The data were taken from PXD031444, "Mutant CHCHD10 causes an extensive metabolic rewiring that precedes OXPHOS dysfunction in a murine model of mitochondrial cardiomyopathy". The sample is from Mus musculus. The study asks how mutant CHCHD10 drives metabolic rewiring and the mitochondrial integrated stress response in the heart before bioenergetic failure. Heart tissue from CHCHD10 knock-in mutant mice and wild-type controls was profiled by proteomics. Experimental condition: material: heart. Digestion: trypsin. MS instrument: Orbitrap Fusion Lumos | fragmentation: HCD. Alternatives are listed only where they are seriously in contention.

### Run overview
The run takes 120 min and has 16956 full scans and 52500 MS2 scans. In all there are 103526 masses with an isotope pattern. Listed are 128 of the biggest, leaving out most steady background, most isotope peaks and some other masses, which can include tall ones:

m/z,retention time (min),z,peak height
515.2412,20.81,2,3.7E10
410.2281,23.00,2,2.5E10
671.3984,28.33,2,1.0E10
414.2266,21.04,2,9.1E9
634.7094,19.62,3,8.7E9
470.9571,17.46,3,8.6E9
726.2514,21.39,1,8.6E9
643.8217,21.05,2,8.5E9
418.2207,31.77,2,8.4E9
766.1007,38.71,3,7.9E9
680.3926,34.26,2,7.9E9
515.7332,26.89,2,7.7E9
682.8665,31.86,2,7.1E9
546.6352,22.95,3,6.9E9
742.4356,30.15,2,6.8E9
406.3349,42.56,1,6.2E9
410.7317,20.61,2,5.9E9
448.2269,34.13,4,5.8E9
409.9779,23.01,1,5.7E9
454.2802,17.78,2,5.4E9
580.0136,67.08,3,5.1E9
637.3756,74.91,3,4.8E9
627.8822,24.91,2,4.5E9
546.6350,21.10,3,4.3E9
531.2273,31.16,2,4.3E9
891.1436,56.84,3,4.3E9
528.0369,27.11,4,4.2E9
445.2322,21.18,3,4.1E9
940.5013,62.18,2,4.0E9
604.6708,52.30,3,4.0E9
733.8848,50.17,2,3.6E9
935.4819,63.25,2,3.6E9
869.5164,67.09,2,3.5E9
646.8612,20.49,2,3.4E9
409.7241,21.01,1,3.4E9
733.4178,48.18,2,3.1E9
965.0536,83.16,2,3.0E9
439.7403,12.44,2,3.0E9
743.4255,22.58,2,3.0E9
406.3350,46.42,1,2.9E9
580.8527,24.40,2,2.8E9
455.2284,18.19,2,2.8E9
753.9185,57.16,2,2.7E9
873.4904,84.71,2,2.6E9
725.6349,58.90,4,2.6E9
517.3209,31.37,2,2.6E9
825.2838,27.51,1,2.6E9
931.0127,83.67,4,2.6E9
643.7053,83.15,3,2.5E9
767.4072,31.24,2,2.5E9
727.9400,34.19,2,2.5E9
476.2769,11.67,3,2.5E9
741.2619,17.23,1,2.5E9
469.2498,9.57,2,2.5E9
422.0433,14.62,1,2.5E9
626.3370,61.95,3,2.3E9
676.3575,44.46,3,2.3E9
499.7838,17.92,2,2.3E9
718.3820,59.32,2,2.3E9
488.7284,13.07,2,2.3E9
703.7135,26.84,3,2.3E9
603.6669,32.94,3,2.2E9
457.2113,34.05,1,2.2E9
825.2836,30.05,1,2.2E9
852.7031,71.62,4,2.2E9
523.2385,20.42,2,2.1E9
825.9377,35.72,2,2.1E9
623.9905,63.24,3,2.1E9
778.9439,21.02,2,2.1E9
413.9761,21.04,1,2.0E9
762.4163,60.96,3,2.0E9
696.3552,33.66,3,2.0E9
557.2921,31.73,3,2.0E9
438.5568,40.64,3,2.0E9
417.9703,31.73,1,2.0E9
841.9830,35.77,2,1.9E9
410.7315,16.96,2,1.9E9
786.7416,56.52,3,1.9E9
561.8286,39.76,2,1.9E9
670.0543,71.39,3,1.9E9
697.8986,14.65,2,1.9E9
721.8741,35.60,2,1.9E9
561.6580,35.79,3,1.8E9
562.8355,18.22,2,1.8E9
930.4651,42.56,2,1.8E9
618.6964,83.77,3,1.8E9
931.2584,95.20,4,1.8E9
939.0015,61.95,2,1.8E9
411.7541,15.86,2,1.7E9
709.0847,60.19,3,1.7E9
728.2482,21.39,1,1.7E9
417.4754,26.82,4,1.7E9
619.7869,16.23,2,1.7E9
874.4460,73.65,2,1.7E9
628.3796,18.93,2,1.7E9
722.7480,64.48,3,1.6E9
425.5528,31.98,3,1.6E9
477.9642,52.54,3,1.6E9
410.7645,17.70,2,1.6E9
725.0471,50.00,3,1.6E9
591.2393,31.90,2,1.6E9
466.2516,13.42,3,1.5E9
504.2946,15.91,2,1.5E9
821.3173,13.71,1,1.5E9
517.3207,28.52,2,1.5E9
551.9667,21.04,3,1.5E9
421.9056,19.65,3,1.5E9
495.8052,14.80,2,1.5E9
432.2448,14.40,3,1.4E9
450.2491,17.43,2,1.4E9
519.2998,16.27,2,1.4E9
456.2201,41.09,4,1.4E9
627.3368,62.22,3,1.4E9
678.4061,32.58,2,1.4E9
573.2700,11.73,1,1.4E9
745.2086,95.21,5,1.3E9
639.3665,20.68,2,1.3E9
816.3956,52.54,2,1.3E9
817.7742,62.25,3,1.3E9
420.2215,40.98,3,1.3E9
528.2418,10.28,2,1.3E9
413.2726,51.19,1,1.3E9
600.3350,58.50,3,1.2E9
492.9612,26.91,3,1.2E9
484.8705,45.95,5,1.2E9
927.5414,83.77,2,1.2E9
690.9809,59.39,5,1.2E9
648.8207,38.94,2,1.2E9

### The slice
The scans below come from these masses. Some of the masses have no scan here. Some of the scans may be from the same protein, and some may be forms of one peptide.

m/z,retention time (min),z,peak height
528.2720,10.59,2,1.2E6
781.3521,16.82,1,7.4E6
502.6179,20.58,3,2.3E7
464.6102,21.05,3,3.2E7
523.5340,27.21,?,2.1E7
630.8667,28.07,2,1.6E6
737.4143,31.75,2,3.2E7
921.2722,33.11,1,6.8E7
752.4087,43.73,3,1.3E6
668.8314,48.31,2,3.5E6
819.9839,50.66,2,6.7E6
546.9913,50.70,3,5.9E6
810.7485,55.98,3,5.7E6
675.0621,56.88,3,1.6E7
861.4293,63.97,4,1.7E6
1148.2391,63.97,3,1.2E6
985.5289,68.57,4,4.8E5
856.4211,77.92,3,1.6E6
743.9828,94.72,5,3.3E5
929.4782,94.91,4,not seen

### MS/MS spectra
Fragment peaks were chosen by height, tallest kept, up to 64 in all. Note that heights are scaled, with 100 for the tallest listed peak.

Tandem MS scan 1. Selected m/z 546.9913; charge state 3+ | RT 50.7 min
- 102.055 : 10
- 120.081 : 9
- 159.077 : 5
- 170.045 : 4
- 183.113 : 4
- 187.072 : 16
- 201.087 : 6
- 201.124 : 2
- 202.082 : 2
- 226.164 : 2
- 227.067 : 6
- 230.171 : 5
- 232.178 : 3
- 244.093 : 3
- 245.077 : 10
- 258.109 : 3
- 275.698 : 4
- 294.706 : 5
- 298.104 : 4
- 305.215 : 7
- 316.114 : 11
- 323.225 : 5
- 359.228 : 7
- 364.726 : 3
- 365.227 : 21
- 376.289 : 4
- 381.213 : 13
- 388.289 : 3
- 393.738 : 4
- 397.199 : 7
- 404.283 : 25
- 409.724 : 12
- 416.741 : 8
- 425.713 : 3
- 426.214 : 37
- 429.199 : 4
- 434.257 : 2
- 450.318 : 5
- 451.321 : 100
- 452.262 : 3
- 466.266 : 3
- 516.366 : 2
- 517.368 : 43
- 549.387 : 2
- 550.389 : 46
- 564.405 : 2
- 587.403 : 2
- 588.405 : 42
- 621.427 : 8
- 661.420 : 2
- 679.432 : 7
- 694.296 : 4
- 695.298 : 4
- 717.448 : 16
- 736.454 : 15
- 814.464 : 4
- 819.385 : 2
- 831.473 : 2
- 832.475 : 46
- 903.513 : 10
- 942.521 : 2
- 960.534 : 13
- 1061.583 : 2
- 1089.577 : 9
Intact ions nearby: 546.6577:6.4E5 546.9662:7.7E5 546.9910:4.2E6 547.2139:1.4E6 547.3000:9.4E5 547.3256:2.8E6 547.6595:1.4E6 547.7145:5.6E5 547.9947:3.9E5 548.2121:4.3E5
First choice: [+304.2071]-VLAEDAGEVK[+304.2071]
P(correct): 99%
Source protein: Obscurin (Obscn, A2AAJ9)
What each peak is: 102.055 Imm-E, 159.077 int(DA-CO), 187.072 int(DA), 201.087 int(AE), 226.164 y1(2+), 227.067 int(ED-H2O), 244.093 int(DAG), 245.077 int(ED), 258.109 int(AGE), 275.698 y2(2+), 298.104 int(AED-H2O), 305.215 cleaved tag, 316.114 int(AED), 376.289 a1, 404.283 b1, 429.199 int(LAED), 451.321 y1, 517.368 b2, 550.389 y2, 588.405 b3, 661.420 y3-H2O, 679.432 y3, 717.448 b4, 736.454 y4, 814.464 b5-H2O, 832.475 b5, 903.513 b6, 942.521 b7-H2O, 960.534 b7, 1061.583 a8, 1089.577 b8

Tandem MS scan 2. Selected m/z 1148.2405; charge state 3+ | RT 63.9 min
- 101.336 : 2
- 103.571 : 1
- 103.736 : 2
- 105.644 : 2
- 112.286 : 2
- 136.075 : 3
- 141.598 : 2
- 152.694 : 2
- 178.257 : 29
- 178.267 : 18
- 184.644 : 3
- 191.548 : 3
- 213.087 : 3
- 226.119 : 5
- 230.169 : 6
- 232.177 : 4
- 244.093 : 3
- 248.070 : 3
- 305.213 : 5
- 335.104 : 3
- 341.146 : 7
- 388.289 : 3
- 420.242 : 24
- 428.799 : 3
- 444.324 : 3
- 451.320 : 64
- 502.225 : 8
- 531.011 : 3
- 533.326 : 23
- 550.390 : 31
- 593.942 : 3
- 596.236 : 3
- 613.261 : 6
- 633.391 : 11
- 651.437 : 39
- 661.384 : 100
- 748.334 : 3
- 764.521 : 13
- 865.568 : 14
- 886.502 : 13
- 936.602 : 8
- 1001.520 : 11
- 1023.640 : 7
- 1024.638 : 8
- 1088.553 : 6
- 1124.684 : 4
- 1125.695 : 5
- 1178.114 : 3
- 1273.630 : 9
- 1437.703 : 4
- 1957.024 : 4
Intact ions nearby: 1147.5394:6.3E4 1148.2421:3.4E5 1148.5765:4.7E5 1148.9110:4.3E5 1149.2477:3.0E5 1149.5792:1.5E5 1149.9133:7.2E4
First choice: [+304.2071]-DLQPQDSGQYSC[+57.0215]SFGDQTTSATLTVK[+304.2071]
P(correct): 99%
Source protein: Obscurin (Obscn, A2AAJ9)
What each peak is: 136.075 Imm-Y, 226.119 int(QP), 244.093 int(QD), 248.070 int(SC[+57.0215]), 305.213 cleaved tag, 335.104 int(SC[+57.0215]S), 341.146 int(PQD), 420.242 b1, 451.320 y1, 533.326 b2, 550.390 y2, 613.261 int(PQDSGQ), 633.391 a3, 651.437 y3, 661.384 b3, 764.521 y4, 865.568 y5, 886.502 b5, 936.602 y6, 1001.520 b6, 1023.640 y7, 1024.638 y7 13C, 1088.553 b7, 1124.684 y8, 1125.695 y8 13C, 1273.630 b9

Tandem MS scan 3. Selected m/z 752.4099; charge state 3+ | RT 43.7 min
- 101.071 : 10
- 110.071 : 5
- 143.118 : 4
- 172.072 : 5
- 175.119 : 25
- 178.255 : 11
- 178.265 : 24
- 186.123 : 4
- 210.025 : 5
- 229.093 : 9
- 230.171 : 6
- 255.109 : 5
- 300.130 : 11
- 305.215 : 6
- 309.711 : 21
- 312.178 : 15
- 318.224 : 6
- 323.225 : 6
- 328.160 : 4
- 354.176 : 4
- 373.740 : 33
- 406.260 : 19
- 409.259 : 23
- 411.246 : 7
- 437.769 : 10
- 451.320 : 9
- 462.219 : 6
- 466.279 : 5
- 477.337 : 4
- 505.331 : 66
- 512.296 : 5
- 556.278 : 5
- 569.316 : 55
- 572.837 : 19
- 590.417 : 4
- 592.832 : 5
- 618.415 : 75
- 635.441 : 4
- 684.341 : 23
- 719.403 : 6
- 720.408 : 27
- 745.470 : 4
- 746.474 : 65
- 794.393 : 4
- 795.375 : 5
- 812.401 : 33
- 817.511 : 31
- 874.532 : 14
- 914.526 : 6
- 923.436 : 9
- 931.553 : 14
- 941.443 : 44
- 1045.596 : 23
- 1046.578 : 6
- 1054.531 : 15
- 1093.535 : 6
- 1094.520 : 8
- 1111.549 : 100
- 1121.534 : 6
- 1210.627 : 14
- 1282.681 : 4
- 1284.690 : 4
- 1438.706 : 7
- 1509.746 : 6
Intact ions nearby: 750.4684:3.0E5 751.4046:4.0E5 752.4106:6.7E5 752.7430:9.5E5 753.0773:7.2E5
First choice: [+304.2071]-TVLQAGGNVGLEQDGTVHR
P(correct): 99%
Source protein: Obscurin (Obscn, A2AAJ9)
What each peak is: 101.071 Imm-Q, 110.071 Imm-H, 172.072 int(GN), 175.119 y1, 229.093 int(GGN), 300.130 int(AGGN), 305.215 cleaved tag, 312.178 y2, 328.160 int(GGNV), 406.260 b1, 411.246 y3, 462.219 y8-H2O(2+), 477.337 a2, 505.331 b2, 512.296 y4, 556.278 y10(2+), 569.316 y5, 590.417 a3, 618.415 b3, 684.341 y6, 746.474 b4, 794.393 y7-H2O, 795.375 y7-NH3, 812.401 y7, 817.511 b5, 874.532 b6, 914.526 b7-NH3, 923.436 y8-H2O, 931.553 b7, 941.443 y8, 1045.596 b8, 1054.531 y9, 1093.535 y10-H2O, 1094.520 y10-NH3, 1111.549 y10, 1210.627 y11, 1438.706 y14, 1509.746 y15

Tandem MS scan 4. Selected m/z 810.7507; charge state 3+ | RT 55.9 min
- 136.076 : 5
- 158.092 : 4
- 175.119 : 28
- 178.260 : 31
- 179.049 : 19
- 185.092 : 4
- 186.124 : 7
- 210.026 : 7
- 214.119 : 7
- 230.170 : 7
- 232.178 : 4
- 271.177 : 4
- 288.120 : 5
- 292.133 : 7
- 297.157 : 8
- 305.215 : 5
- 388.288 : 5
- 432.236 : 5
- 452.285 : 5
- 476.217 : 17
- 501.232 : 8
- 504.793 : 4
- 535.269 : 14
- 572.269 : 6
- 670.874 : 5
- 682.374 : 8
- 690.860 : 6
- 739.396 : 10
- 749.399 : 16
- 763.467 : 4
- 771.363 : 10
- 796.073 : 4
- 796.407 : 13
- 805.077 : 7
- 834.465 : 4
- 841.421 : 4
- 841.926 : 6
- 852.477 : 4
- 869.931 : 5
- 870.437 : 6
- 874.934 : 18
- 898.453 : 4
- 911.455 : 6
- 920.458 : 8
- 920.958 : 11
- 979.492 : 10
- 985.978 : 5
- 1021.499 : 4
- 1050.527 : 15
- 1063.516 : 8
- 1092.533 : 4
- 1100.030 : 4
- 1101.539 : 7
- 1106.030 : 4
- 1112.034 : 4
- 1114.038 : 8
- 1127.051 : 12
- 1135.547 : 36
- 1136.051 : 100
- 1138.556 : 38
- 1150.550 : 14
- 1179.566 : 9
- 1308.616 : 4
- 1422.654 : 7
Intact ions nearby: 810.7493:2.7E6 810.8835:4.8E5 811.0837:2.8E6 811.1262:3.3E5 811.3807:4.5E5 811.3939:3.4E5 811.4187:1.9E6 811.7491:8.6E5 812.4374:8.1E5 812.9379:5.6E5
First choice: [+304.2071]-FTEGLRNEEATEGTMATLR
P(correct): 99%
Source protein: Obscurin (Obscn, A2AAJ9)
What each peak is: 158.092 y1-NH3, 175.119 y1, 186.124 y3-H2O(2+), 271.177 y2-NH3, 288.120 int(TEG), 305.215 cleaved tag, 452.285 b1, 504.793 b6(2+), 682.374 b3, 690.860 b9(2+), 739.396 b4, 749.399 y7, 805.077 p-NH3(3+), 834.465 b5-H2O, 841.421 b12(2+), 841.926 b12(2+) 13C, 852.477 b5, 869.931 b13(2+), 870.437 b13(2+) 13C, 874.934 y16(2+), 911.455 b14-H2O(2+), 920.458 b14(2+), 920.958 b14(2+) 13C, 979.492 y9, 985.978 b15(2+), 1021.499 b16(2+), 1050.527 y10, 1063.516 b17-NH3(2+), 1179.566 y11, 1308.616 y12, 1422.654 y13

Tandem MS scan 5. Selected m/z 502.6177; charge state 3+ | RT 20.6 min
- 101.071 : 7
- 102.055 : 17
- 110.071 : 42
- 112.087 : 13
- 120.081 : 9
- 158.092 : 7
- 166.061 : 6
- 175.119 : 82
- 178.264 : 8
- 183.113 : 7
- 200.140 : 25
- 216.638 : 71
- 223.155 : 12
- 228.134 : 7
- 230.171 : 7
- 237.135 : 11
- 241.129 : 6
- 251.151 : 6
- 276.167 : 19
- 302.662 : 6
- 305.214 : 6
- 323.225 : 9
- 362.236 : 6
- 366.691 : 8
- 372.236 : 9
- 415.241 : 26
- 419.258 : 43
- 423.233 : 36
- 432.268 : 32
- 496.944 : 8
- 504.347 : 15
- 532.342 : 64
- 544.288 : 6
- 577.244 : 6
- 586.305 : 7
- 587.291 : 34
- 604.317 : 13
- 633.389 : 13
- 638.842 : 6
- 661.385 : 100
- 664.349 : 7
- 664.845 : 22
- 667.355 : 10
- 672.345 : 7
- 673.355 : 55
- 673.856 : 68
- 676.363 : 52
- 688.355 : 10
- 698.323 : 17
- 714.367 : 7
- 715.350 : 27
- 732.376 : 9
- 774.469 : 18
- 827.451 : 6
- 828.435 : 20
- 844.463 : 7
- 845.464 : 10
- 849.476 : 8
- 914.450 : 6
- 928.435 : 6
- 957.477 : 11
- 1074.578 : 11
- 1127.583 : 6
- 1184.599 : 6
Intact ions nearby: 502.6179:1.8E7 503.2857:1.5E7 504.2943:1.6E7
First choice: [+304.2071]-GGLELQGDTRR
P(correct): 99%
Source protein: Obscurin (Obscn, A2AAJ9)
What each peak is: 101.071 Imm-Q, 102.055 Imm-E, 112.087 Imm-R-NH3, 158.092 y1-NH3, 175.119 y1, 216.638 y3(2+), 302.662 y5(2+), 305.214 cleaved tag, 362.236 b1, 366.691 y6(2+), 415.241 y3-NH3, 419.258 b2, 423.233 y7(2+), 432.268 y3, 496.944 p-NH3(3+), 504.347 a3, 532.342 b3, 586.305 y5-H2O, 587.291 y5-NH3, 604.317 y5, 633.389 a4, 661.385 b4, 714.367 y6-H2O, 715.350 y6-NH3, 732.376 y6, 774.469 b5, 827.451 y7-H2O, 828.435 y7-NH3, 845.464 y7, 957.477 y8-NH3, 1074.578 b8, 1127.583 y10-NH3

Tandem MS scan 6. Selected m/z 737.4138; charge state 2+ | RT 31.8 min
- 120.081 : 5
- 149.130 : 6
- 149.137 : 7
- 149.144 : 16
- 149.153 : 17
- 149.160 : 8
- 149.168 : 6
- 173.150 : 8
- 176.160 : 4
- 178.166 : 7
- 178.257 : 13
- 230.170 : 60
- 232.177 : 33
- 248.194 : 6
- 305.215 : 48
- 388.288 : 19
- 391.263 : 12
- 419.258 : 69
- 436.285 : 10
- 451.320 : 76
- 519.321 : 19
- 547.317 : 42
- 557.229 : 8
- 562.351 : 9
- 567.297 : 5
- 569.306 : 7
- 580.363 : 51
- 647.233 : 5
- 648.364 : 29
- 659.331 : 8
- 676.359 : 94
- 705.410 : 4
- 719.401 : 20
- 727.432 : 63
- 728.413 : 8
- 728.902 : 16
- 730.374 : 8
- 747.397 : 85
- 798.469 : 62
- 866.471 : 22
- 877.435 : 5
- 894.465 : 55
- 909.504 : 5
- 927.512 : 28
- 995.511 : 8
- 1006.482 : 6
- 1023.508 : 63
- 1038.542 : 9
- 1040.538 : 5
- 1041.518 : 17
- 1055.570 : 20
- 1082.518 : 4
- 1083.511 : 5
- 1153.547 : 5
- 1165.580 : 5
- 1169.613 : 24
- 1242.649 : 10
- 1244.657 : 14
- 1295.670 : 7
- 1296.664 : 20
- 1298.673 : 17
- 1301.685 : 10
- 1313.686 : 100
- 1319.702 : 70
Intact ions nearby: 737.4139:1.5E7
First choice: [+304.2071]-NQEAFEK[+304.2071]
P(correct): 99%
Source protein: Obscurin (Obscn, A2AAJ9)
What each peak is: 120.081 Imm-F, 305.215 cleaved tag, 391.263 a1, 419.258 b1, 451.320 y1, 519.321 a2, 547.317 b2, 562.351 y2-H2O, 580.363 y2, 648.364 a3, 659.331 b3-NH3, 676.359 b3, 719.401 a4, 727.432 y3, 728.413 p-H2O(2+), 728.902 p-NH3(2+), 730.374 b4-NH3, 747.397 b4, 798.469 y4, 866.471 a5, 877.435 b5-NH3, 894.465 b5, 909.504 y5-H2O, 927.512 y5, 995.511 a6, 1006.482 b6-NH3, 1023.508 b6, 1038.542 y6-NH3, 1055.570 y6

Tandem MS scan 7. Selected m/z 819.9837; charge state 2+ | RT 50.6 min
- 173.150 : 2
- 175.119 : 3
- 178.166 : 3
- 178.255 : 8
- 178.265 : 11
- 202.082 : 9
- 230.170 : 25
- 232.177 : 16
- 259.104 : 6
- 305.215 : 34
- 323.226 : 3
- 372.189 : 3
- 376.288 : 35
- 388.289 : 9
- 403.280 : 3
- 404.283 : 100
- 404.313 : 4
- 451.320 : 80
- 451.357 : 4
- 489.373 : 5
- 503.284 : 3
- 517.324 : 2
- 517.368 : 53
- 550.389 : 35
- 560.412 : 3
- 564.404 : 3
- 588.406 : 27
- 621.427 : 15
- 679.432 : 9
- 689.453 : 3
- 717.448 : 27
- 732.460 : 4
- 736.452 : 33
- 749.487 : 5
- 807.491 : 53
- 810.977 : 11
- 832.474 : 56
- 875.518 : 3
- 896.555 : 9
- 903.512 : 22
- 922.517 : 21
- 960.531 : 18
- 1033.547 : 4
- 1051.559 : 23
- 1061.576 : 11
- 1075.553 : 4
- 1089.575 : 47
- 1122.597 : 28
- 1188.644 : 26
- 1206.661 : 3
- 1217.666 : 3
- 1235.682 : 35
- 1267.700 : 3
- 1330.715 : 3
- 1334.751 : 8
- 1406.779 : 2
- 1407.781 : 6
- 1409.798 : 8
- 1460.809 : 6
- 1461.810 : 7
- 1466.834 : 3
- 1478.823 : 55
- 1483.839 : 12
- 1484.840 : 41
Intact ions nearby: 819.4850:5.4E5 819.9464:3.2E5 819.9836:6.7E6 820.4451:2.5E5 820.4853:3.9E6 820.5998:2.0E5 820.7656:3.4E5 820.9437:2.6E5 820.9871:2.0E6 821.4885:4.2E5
Same neutral mass as scan 1, at another charge and at about the same time. The peaks in common include scan 1's b5, b6, b7, b8, y1, y2, y3 and y4.
First choice: [+304.2071]-VLAEDAGEVK[+304.2071]
P(correct): 99%
Source protein: Obscurin (Obscn, A2AAJ9)
What each peak is: 305.215 cleaved tag, 376.288 a1, 404.283 b1, 451.320 y1, 489.373 a2, 517.368 b2, 550.389 y2, 560.412 a3, 588.406 b3, 679.432 y3, 689.453 a4, 717.448 b4, 736.452 y4, 807.491 y5, 810.977 p-H2O(2+), 832.474 b5, 875.518 a6, 903.512 b6, 922.517 y6, 960.531 b7, 1033.547 y7-H2O, 1051.559 y7, 1061.576 a8, 1089.575 b8, 1122.597 y8, 1188.644 b9, 1217.666 y9-H2O, 1235.682 y9

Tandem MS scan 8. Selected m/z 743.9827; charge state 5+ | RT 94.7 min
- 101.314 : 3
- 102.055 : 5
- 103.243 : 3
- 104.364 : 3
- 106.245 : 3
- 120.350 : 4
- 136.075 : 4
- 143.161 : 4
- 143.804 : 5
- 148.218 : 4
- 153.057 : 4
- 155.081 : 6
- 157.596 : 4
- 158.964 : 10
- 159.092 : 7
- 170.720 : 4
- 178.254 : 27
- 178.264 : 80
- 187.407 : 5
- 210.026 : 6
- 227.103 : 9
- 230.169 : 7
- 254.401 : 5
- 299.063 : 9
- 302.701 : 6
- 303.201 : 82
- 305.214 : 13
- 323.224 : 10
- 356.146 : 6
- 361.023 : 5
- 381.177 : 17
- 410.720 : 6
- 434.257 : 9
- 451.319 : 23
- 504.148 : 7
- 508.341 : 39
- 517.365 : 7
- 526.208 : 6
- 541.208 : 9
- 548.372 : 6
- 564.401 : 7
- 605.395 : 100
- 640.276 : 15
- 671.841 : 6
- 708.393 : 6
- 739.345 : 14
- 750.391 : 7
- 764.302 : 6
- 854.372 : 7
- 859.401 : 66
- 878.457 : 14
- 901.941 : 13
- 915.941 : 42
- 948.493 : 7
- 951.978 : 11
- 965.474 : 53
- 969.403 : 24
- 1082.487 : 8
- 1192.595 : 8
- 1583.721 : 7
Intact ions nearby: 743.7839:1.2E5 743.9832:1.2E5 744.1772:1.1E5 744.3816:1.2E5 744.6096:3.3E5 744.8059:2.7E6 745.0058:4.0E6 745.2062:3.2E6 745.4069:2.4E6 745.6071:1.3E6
First choice: [+304.2071]-EASTGQWQLC[+57.0215]HDLVPGPEC[+57.0215]VVDDLVPGK[+304.2071] as its M+1 isotope
P(correct): 90%
Source protein: Obscurin (Obscn, A2AAJ9)
What each peak is: 102.055 Imm-E, 155.081 int(PG), 159.092 Imm-W, 227.103 int(PE), 303.201 y3(2+), 305.214 cleaved tag, 381.177 int(PGPE), 434.257 b1, 451.319 y1, 508.341 y2, 526.208 int(LC[+57.0215]HD), 541.208 int(PGPEC[+57.0215]), 605.395 y3, 640.276 int(PGPEC[+57.0215]V), 750.391 b5, 859.401 b12(2+), 878.457 b6, 915.941 b13(2+), 965.474 b14(2+), 1192.595 b8

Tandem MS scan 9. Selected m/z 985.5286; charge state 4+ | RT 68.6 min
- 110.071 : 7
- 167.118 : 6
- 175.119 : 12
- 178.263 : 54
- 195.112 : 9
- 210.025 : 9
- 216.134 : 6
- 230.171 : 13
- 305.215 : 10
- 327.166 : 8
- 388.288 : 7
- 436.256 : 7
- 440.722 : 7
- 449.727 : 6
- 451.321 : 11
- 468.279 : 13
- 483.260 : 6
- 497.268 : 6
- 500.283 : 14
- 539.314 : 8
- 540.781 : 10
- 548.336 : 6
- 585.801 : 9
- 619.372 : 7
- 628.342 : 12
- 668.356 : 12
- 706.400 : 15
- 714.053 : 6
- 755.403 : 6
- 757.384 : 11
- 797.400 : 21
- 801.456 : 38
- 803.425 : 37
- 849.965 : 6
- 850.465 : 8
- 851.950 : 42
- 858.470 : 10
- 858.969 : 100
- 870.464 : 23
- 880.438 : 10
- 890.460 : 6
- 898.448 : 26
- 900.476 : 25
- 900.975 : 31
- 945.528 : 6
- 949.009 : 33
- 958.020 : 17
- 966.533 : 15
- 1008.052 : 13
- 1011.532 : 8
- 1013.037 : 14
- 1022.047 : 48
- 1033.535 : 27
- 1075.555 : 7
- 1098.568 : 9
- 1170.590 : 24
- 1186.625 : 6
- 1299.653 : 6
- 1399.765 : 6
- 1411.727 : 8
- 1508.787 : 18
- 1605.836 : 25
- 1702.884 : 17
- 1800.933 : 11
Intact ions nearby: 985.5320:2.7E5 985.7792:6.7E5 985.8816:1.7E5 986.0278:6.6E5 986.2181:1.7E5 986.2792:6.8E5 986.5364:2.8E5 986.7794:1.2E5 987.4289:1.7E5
First choice: [+304.2071]-YAEETLSAK[+304.2071]DPTQPPPPPLQHYLEQPVER
P(correct): 99%
Source protein: Obscurin (Obscn, A2AAJ9)
What each peak is: 110.071 Imm-H, 167.118 int(PP-CO), 175.119 y1, 195.112 int(PP), 305.215 cleaved tag, 327.166 int(PTQ), 436.256 int(PPLQ), 468.279 b1, 483.260 y4-NH3, 500.283 y4, 539.314 b2, 548.336 int(K[+304.2071]D), 585.801 y9(2+), 619.372 int(AK[+304.2071]D), 628.342 y5, 668.356 b3, 757.384 y6, 797.400 b4, 801.456 b9(2+), 803.425 y13(2+), 849.965 b10-H2O(2+), 850.465 b10-NH3(2+), 851.950 y14(2+), 858.969 b10(2+), 870.464 y7, 880.438 b5-H2O, 898.448 b5, 900.476 y15(2+), 900.975 y15(2+) 13C, 949.009 y16(2+), 958.020 b12(2+), 1011.532 b6, 1013.037 y17(2+), 1022.047 b13(2+), 1033.535 y8, 1098.568 b7, 1170.590 y9, 1411.727 y11, 1508.787 y12, 1605.836 y13, 1702.884 y14

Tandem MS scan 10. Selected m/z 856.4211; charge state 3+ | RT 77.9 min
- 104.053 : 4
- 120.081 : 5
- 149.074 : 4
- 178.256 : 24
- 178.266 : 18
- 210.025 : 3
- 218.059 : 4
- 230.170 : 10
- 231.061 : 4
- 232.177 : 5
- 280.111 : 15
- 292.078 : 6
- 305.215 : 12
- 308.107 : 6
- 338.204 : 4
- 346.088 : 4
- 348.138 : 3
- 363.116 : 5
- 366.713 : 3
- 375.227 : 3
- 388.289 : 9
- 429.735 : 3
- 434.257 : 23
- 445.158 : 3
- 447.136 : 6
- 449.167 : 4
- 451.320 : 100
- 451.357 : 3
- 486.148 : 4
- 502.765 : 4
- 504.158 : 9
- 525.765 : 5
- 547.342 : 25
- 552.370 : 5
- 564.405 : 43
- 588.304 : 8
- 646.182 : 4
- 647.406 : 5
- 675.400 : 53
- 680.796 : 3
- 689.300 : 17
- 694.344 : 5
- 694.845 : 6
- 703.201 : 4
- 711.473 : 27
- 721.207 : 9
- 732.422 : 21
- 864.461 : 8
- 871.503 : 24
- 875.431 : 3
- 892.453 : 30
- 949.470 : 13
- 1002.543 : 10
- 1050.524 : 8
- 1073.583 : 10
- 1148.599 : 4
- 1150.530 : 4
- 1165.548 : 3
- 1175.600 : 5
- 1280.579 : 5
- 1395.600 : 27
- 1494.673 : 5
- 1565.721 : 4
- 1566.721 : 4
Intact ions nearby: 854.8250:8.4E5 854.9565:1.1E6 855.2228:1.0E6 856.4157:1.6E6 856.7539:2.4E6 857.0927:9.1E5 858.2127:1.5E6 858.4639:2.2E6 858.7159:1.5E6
First choice: [+304.2071]-ELQGC[+57.0215]GTDDDVAMC[+57.0215]FIK[+304.2071]
P(correct): 99%
Source protein: Obscurin (Obscn, A2AAJ9)
What each peak is: 104.053 Imm-M, 120.081 Imm-F, 218.059 int(GC[+57.0215]), 231.061 int(DD), 280.111 int(C[+57.0215]F-CO), 292.078 int(MC[+57.0215]), 305.215 cleaved tag, 308.107 int(C[+57.0215]F), 346.088 int(DDD), 363.116 int(AMC[+57.0215]), 434.257 b1, 445.158 int(DDDV), 447.136 int(TDDD), 451.320 y1, 547.342 b2, 564.405 y2, 647.406 a3, 675.400 b3, 711.473 y3, 732.422 b4, 864.461 a5, 871.503 y4, 875.431 b5-NH3, 892.453 b5, 949.470 b6, 1002.543 y5, 1050.524 b7, 1073.583 y6, 1165.548 b8, 1280.579 b9, 1395.600 b10, 1494.673 b11, 1565.721 b12, 1566.721 b12 13C

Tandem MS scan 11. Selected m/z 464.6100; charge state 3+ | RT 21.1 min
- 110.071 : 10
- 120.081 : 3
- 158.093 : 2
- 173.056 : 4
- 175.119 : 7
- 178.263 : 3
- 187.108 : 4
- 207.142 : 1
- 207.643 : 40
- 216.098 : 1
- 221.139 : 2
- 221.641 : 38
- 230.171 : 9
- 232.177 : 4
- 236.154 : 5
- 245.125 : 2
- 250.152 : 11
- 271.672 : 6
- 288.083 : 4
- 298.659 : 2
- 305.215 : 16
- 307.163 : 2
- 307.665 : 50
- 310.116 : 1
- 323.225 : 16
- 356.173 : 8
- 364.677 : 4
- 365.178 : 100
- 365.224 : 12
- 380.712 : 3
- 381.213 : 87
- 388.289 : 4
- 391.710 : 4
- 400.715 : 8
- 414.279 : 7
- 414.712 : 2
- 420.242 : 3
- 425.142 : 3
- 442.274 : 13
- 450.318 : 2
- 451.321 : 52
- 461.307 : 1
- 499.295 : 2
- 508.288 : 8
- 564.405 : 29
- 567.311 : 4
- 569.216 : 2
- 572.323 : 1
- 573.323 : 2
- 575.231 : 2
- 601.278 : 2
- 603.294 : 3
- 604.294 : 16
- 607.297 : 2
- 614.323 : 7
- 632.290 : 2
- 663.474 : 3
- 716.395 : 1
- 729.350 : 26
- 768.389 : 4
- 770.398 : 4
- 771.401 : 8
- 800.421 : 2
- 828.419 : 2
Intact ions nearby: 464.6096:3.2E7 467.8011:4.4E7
First choice: [+304.2071]-HGDDVLK[+304.2071]
P(correct): 99%
Source protein: Obscurin (Obscn, A2AAJ9)
What each peak is: 110.071 Imm-H, 173.056 int(GD), 221.641 b1(2+), 250.152 b2(2+), 288.083 int(GDD), 298.659 b3-H2O(2+), 305.215 cleaved tag, 307.665 b3(2+), 356.173 b4-H2O(2+), 365.178 b4(2+), 414.279 a1, 414.712 b5(2+), 442.274 b1, 451.321 y1, 499.295 b2, 564.405 y2, 614.323 b3, 663.474 y3, 729.350 b4, 800.421 a5, 828.419 b5

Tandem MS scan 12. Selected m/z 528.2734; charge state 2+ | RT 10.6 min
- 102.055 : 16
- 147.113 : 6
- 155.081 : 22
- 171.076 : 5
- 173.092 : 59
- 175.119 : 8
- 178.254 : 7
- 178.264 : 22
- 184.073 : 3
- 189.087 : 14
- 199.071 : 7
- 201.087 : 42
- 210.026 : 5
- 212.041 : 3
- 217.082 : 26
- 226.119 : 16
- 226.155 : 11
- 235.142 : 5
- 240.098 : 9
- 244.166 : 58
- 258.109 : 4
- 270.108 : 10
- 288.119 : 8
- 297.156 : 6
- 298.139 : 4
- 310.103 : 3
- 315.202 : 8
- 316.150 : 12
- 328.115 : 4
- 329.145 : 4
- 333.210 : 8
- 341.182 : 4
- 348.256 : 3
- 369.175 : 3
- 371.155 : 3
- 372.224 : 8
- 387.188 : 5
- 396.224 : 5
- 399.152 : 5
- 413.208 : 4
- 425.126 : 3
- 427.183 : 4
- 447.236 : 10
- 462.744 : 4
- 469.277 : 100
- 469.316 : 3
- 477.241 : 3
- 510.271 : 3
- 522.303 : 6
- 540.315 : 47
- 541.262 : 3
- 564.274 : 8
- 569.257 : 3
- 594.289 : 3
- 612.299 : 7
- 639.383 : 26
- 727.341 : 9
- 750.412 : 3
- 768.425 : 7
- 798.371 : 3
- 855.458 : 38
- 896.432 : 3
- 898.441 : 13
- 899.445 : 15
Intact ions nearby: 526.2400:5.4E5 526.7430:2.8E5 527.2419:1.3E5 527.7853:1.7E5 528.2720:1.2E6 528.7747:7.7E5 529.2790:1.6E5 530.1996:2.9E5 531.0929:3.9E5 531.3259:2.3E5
First choice: [+42.0106]-SASEGMK[+304.2071]
P(correct): 95%
Source protein: MSL complex subunit 3 (Msl3, Q9WVG9)
What each peak is: 102.055 a1, 173.092 a2, 201.087 b2, 270.108 b3-H2O, 288.119 b3, 399.152 b4-H2O, 639.383 y3, 750.412 y4-H2O, 768.425 y4, 855.458 y5

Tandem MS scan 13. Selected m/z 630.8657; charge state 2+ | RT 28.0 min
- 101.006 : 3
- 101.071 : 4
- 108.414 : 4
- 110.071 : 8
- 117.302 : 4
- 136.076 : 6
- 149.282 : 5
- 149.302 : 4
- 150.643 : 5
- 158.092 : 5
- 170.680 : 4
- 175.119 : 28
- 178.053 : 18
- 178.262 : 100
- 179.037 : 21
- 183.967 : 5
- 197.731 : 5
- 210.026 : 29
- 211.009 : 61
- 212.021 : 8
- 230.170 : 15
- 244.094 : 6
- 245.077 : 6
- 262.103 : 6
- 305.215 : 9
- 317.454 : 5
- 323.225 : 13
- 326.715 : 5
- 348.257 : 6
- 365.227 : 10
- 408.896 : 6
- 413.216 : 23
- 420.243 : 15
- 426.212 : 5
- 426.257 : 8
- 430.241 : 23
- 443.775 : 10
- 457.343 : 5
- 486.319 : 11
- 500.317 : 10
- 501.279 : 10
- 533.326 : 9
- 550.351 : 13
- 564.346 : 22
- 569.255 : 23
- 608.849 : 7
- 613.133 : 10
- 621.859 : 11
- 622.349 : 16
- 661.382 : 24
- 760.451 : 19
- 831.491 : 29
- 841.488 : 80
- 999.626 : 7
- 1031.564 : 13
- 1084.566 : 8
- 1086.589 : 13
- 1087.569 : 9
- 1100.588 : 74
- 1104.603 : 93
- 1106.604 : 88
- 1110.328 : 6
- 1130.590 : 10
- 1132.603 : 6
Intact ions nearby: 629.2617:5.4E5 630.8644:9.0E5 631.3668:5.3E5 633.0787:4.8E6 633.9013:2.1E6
First choice: [+304.2071]-DLQVAPGTR
P(correct): 99%
Source protein: Obscurin (Obscn, A2AAJ9)
What each peak is: 101.071 Imm-Q, 158.092 y1-NH3, 175.119 y1, 305.215 cleaved tag, 413.216 y4-NH3, 420.243 b1, 430.241 y4, 501.279 y5, 533.326 b2, 621.859 p-H2O(2+), 622.349 p-NH3(2+), 661.382 b3, 760.451 b4, 831.491 b5, 841.488 y8

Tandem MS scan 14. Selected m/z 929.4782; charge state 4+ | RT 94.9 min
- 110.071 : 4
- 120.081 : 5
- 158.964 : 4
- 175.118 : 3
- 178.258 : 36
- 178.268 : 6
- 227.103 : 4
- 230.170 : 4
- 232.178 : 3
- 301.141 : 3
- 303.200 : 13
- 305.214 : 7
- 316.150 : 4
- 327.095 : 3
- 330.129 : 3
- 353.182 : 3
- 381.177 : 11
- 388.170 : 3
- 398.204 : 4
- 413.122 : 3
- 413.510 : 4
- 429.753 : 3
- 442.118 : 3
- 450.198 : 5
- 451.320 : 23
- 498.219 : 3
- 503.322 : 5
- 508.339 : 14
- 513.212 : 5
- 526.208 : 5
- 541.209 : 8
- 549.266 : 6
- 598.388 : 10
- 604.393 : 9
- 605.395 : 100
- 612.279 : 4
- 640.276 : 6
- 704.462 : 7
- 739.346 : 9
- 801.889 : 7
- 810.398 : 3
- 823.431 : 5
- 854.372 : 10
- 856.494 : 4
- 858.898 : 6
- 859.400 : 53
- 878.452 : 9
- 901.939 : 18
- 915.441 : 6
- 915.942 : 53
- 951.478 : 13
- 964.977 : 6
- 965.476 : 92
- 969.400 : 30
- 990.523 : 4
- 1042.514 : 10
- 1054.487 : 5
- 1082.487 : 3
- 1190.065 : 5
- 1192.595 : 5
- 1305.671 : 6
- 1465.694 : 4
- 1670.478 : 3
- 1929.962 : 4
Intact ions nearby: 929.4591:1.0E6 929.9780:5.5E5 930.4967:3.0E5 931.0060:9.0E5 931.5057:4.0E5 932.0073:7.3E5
First choice: [+304.2071]-EASTGQWQLC[+57.0215]HDLVPGPEC[+57.0215]VVDDLVPGK[+304.2071]
P(correct): 90%
Source protein: Obscurin (Obscn, A2AAJ9)
What each peak is: 110.071 Imm-H, 227.103 int(PE), 303.200 y3(2+), 305.214 cleaved tag, 330.129 int(VDD), 381.177 int(PGPE), 413.122 int(C[+57.0215]HD), 451.320 y1, 508.339 y2, 526.208 int(LC[+57.0215]HD), 541.209 int(PGPEC[+57.0215]), 605.395 y3, 640.276 int(PGPEC[+57.0215]V), 704.462 y4, 801.889 b11(2+), 859.400 b12(2+), 878.452 b6, 915.942 b13(2+), 965.476 b14(2+), 1042.514 b16(2+), 1192.595 b8, 1305.671 b9, 1465.694 b10, 1929.962 b14

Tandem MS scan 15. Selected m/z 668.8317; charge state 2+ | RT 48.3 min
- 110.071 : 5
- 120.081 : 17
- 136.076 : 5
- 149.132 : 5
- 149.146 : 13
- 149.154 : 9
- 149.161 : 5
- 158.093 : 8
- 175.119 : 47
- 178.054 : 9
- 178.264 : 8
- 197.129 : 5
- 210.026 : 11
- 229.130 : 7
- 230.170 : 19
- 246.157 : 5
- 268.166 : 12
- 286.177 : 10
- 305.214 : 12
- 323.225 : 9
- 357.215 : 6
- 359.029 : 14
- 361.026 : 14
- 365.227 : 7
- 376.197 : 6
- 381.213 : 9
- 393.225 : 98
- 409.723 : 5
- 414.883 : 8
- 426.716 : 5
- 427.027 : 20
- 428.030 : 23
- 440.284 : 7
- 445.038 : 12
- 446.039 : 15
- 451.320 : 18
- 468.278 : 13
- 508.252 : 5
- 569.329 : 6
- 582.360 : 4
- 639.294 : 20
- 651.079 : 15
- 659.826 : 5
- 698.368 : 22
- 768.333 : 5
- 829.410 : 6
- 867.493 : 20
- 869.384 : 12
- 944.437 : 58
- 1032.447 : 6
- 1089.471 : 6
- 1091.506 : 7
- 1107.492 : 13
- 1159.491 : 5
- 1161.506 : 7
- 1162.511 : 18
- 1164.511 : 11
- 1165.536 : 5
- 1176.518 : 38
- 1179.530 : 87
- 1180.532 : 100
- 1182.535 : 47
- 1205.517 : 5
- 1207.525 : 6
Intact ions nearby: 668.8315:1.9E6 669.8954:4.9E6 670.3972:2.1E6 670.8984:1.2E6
First choice: [+304.2071]-YTEMDFAR
P(correct): 99%
Source protein: mRNA turnover protein 4 homolog (Mrto4, Q9D0I8)
What each peak is: 120.081 Imm-F, 136.076 Imm-Y, 158.093 y1-NH3, 175.119 y1, 229.130 y2-NH3, 246.157 y2, 305.214 cleaved tag, 376.197 y3-NH3, 393.225 y3, 440.284 a1, 468.278 b1, 508.252 y4, 569.329 b2, 639.294 y5, 659.826 p-H2O(2+), 698.368 b3, 768.333 y6, 829.410 b4, 869.384 y7, 944.437 b5, 1091.506 b6

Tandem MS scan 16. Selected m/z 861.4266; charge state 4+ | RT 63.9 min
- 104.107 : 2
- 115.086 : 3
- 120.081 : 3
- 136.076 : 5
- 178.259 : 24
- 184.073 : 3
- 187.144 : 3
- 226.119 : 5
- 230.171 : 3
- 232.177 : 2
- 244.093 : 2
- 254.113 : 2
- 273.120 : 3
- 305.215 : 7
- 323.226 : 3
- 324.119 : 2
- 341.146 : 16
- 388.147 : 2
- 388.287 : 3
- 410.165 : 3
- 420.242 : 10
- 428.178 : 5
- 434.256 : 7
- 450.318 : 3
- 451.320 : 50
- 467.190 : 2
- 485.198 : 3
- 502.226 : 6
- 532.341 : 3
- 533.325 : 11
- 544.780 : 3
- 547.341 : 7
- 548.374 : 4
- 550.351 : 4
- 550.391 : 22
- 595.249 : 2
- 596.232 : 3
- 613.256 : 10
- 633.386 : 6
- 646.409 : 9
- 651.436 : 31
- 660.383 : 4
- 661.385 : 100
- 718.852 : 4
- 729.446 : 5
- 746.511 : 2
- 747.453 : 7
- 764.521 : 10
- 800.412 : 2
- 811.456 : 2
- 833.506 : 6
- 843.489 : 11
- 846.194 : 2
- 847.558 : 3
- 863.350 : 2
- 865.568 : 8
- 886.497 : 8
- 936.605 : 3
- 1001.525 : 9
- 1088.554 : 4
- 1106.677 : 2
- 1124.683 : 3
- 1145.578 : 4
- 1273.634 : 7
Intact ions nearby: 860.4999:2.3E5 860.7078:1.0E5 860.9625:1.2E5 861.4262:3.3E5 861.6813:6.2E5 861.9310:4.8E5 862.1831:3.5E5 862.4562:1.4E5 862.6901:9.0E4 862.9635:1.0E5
Same neutral mass as scan 2, in a different charge state and at about the same time. The peaks in common include scan 2's b9, y1, y2, y3, y4, y5, y6 and y8.
First choice: [+304.2071]-DLQPQDSGQYSC[+57.0215]SFGDQTTSATLTVK[+304.2071]
P(correct): 99%
Source protein: Obscurin (Obscn, A2AAJ9)
What each peak is: 120.081 Imm-F, 136.076 Imm-Y, 226.119 int(QP), 244.093 int(QD), 273.120 int(SGQ), 305.215 cleaved tag, 341.146 int(PQD), 388.147 int(QDSG), 420.242 b1, 428.178 int(PQDS), 451.320 y1, 485.198 int(PQDSG), 533.325 b2, 550.391 y2, 613.256 int(PQDSGQ), 633.386 a3, 651.436 y3, 661.385 b3, 746.511 y4-H2O, 764.521 y4, 847.558 y5-H2O, 865.568 y5, 886.497 b5, 936.605 y6, 1001.525 b6, 1088.554 b7, 1106.677 y8-H2O, 1124.683 y8, 1145.578 b8, 1273.634 b9

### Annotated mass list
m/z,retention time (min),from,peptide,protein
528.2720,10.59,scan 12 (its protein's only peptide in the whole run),[+42.0106]-SASEGMK[+304.2071],Msl3 (rests on one peptide)
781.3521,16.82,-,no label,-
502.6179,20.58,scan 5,[+304.2071]-GGLELQGDTRR,Obscn
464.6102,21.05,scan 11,[+304.2071]-HGDDVLK[+304.2071],Obscn
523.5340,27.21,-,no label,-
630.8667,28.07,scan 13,[+304.2071]-DLQVAPGTR,Obscn
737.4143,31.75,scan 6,[+304.2071]-NQEAFEK[+304.2071],Obscn
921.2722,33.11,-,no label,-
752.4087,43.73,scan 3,[+304.2071]-TVLQAGGNVGLEQDGTVHR,Obscn
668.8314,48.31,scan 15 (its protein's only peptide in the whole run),[+304.2071]-YTEMDFAR,Mrto4 (rests on one peptide)
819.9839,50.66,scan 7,[+304.2071]-VLAEDAGEVK[+304.2071],Obscn
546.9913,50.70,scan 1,[+304.2071]-VLAEDAGEVK[+304.2071],Obscn
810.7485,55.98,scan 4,[+304.2071]-FTEGLRNEEATEGTMATLR,Obscn
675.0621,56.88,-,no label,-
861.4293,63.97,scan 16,[+304.2071]-DLQPQDSGQYSC[+57.0215]SFGDQTTSATLTVK[+304.2071],Obscn
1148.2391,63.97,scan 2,[+304.2071]-DLQPQDSGQYSC[+57.0215]SFGDQTTSATLTVK[+304.2071],Obscn
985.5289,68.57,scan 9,[+304.2071]-YAEETLSAK[+304.2071]DPTQPPPPPLQHYLEQPVER,Obscn
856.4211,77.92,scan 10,[+304.2071]-ELQGC[+57.0215]GTDDDVAMC[+57.0215]FIK[+304.2071],Obscn
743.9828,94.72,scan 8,[+304.2071]-EASTGQWQLC[+57.0215]HDLVPGPEC[+57.0215]VVDDLVPGK[+304.2071] as its M+1 isotope,Obscn
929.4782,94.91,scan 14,[+304.2071]-EASTGQWQLC[+57.0215]HDLVPGPEC[+57.0215]VVDDLVPGK[+304.2071],Obscn

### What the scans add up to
- Scans 1, 2, 3, 4, 5, 6, 7, 8, 9, 10, 11, 13, 14 and 16: 11 peptides of Obscurin (Obscn, A2AAJ9). These scans cover residues 2694-2703, 2849-2867, 3651-3657, 3677-3702, 4045-4063, 4870-4880, 5509-5536, 6217-6225, 6706-6729 and 6756-6784 of its 8886 residues.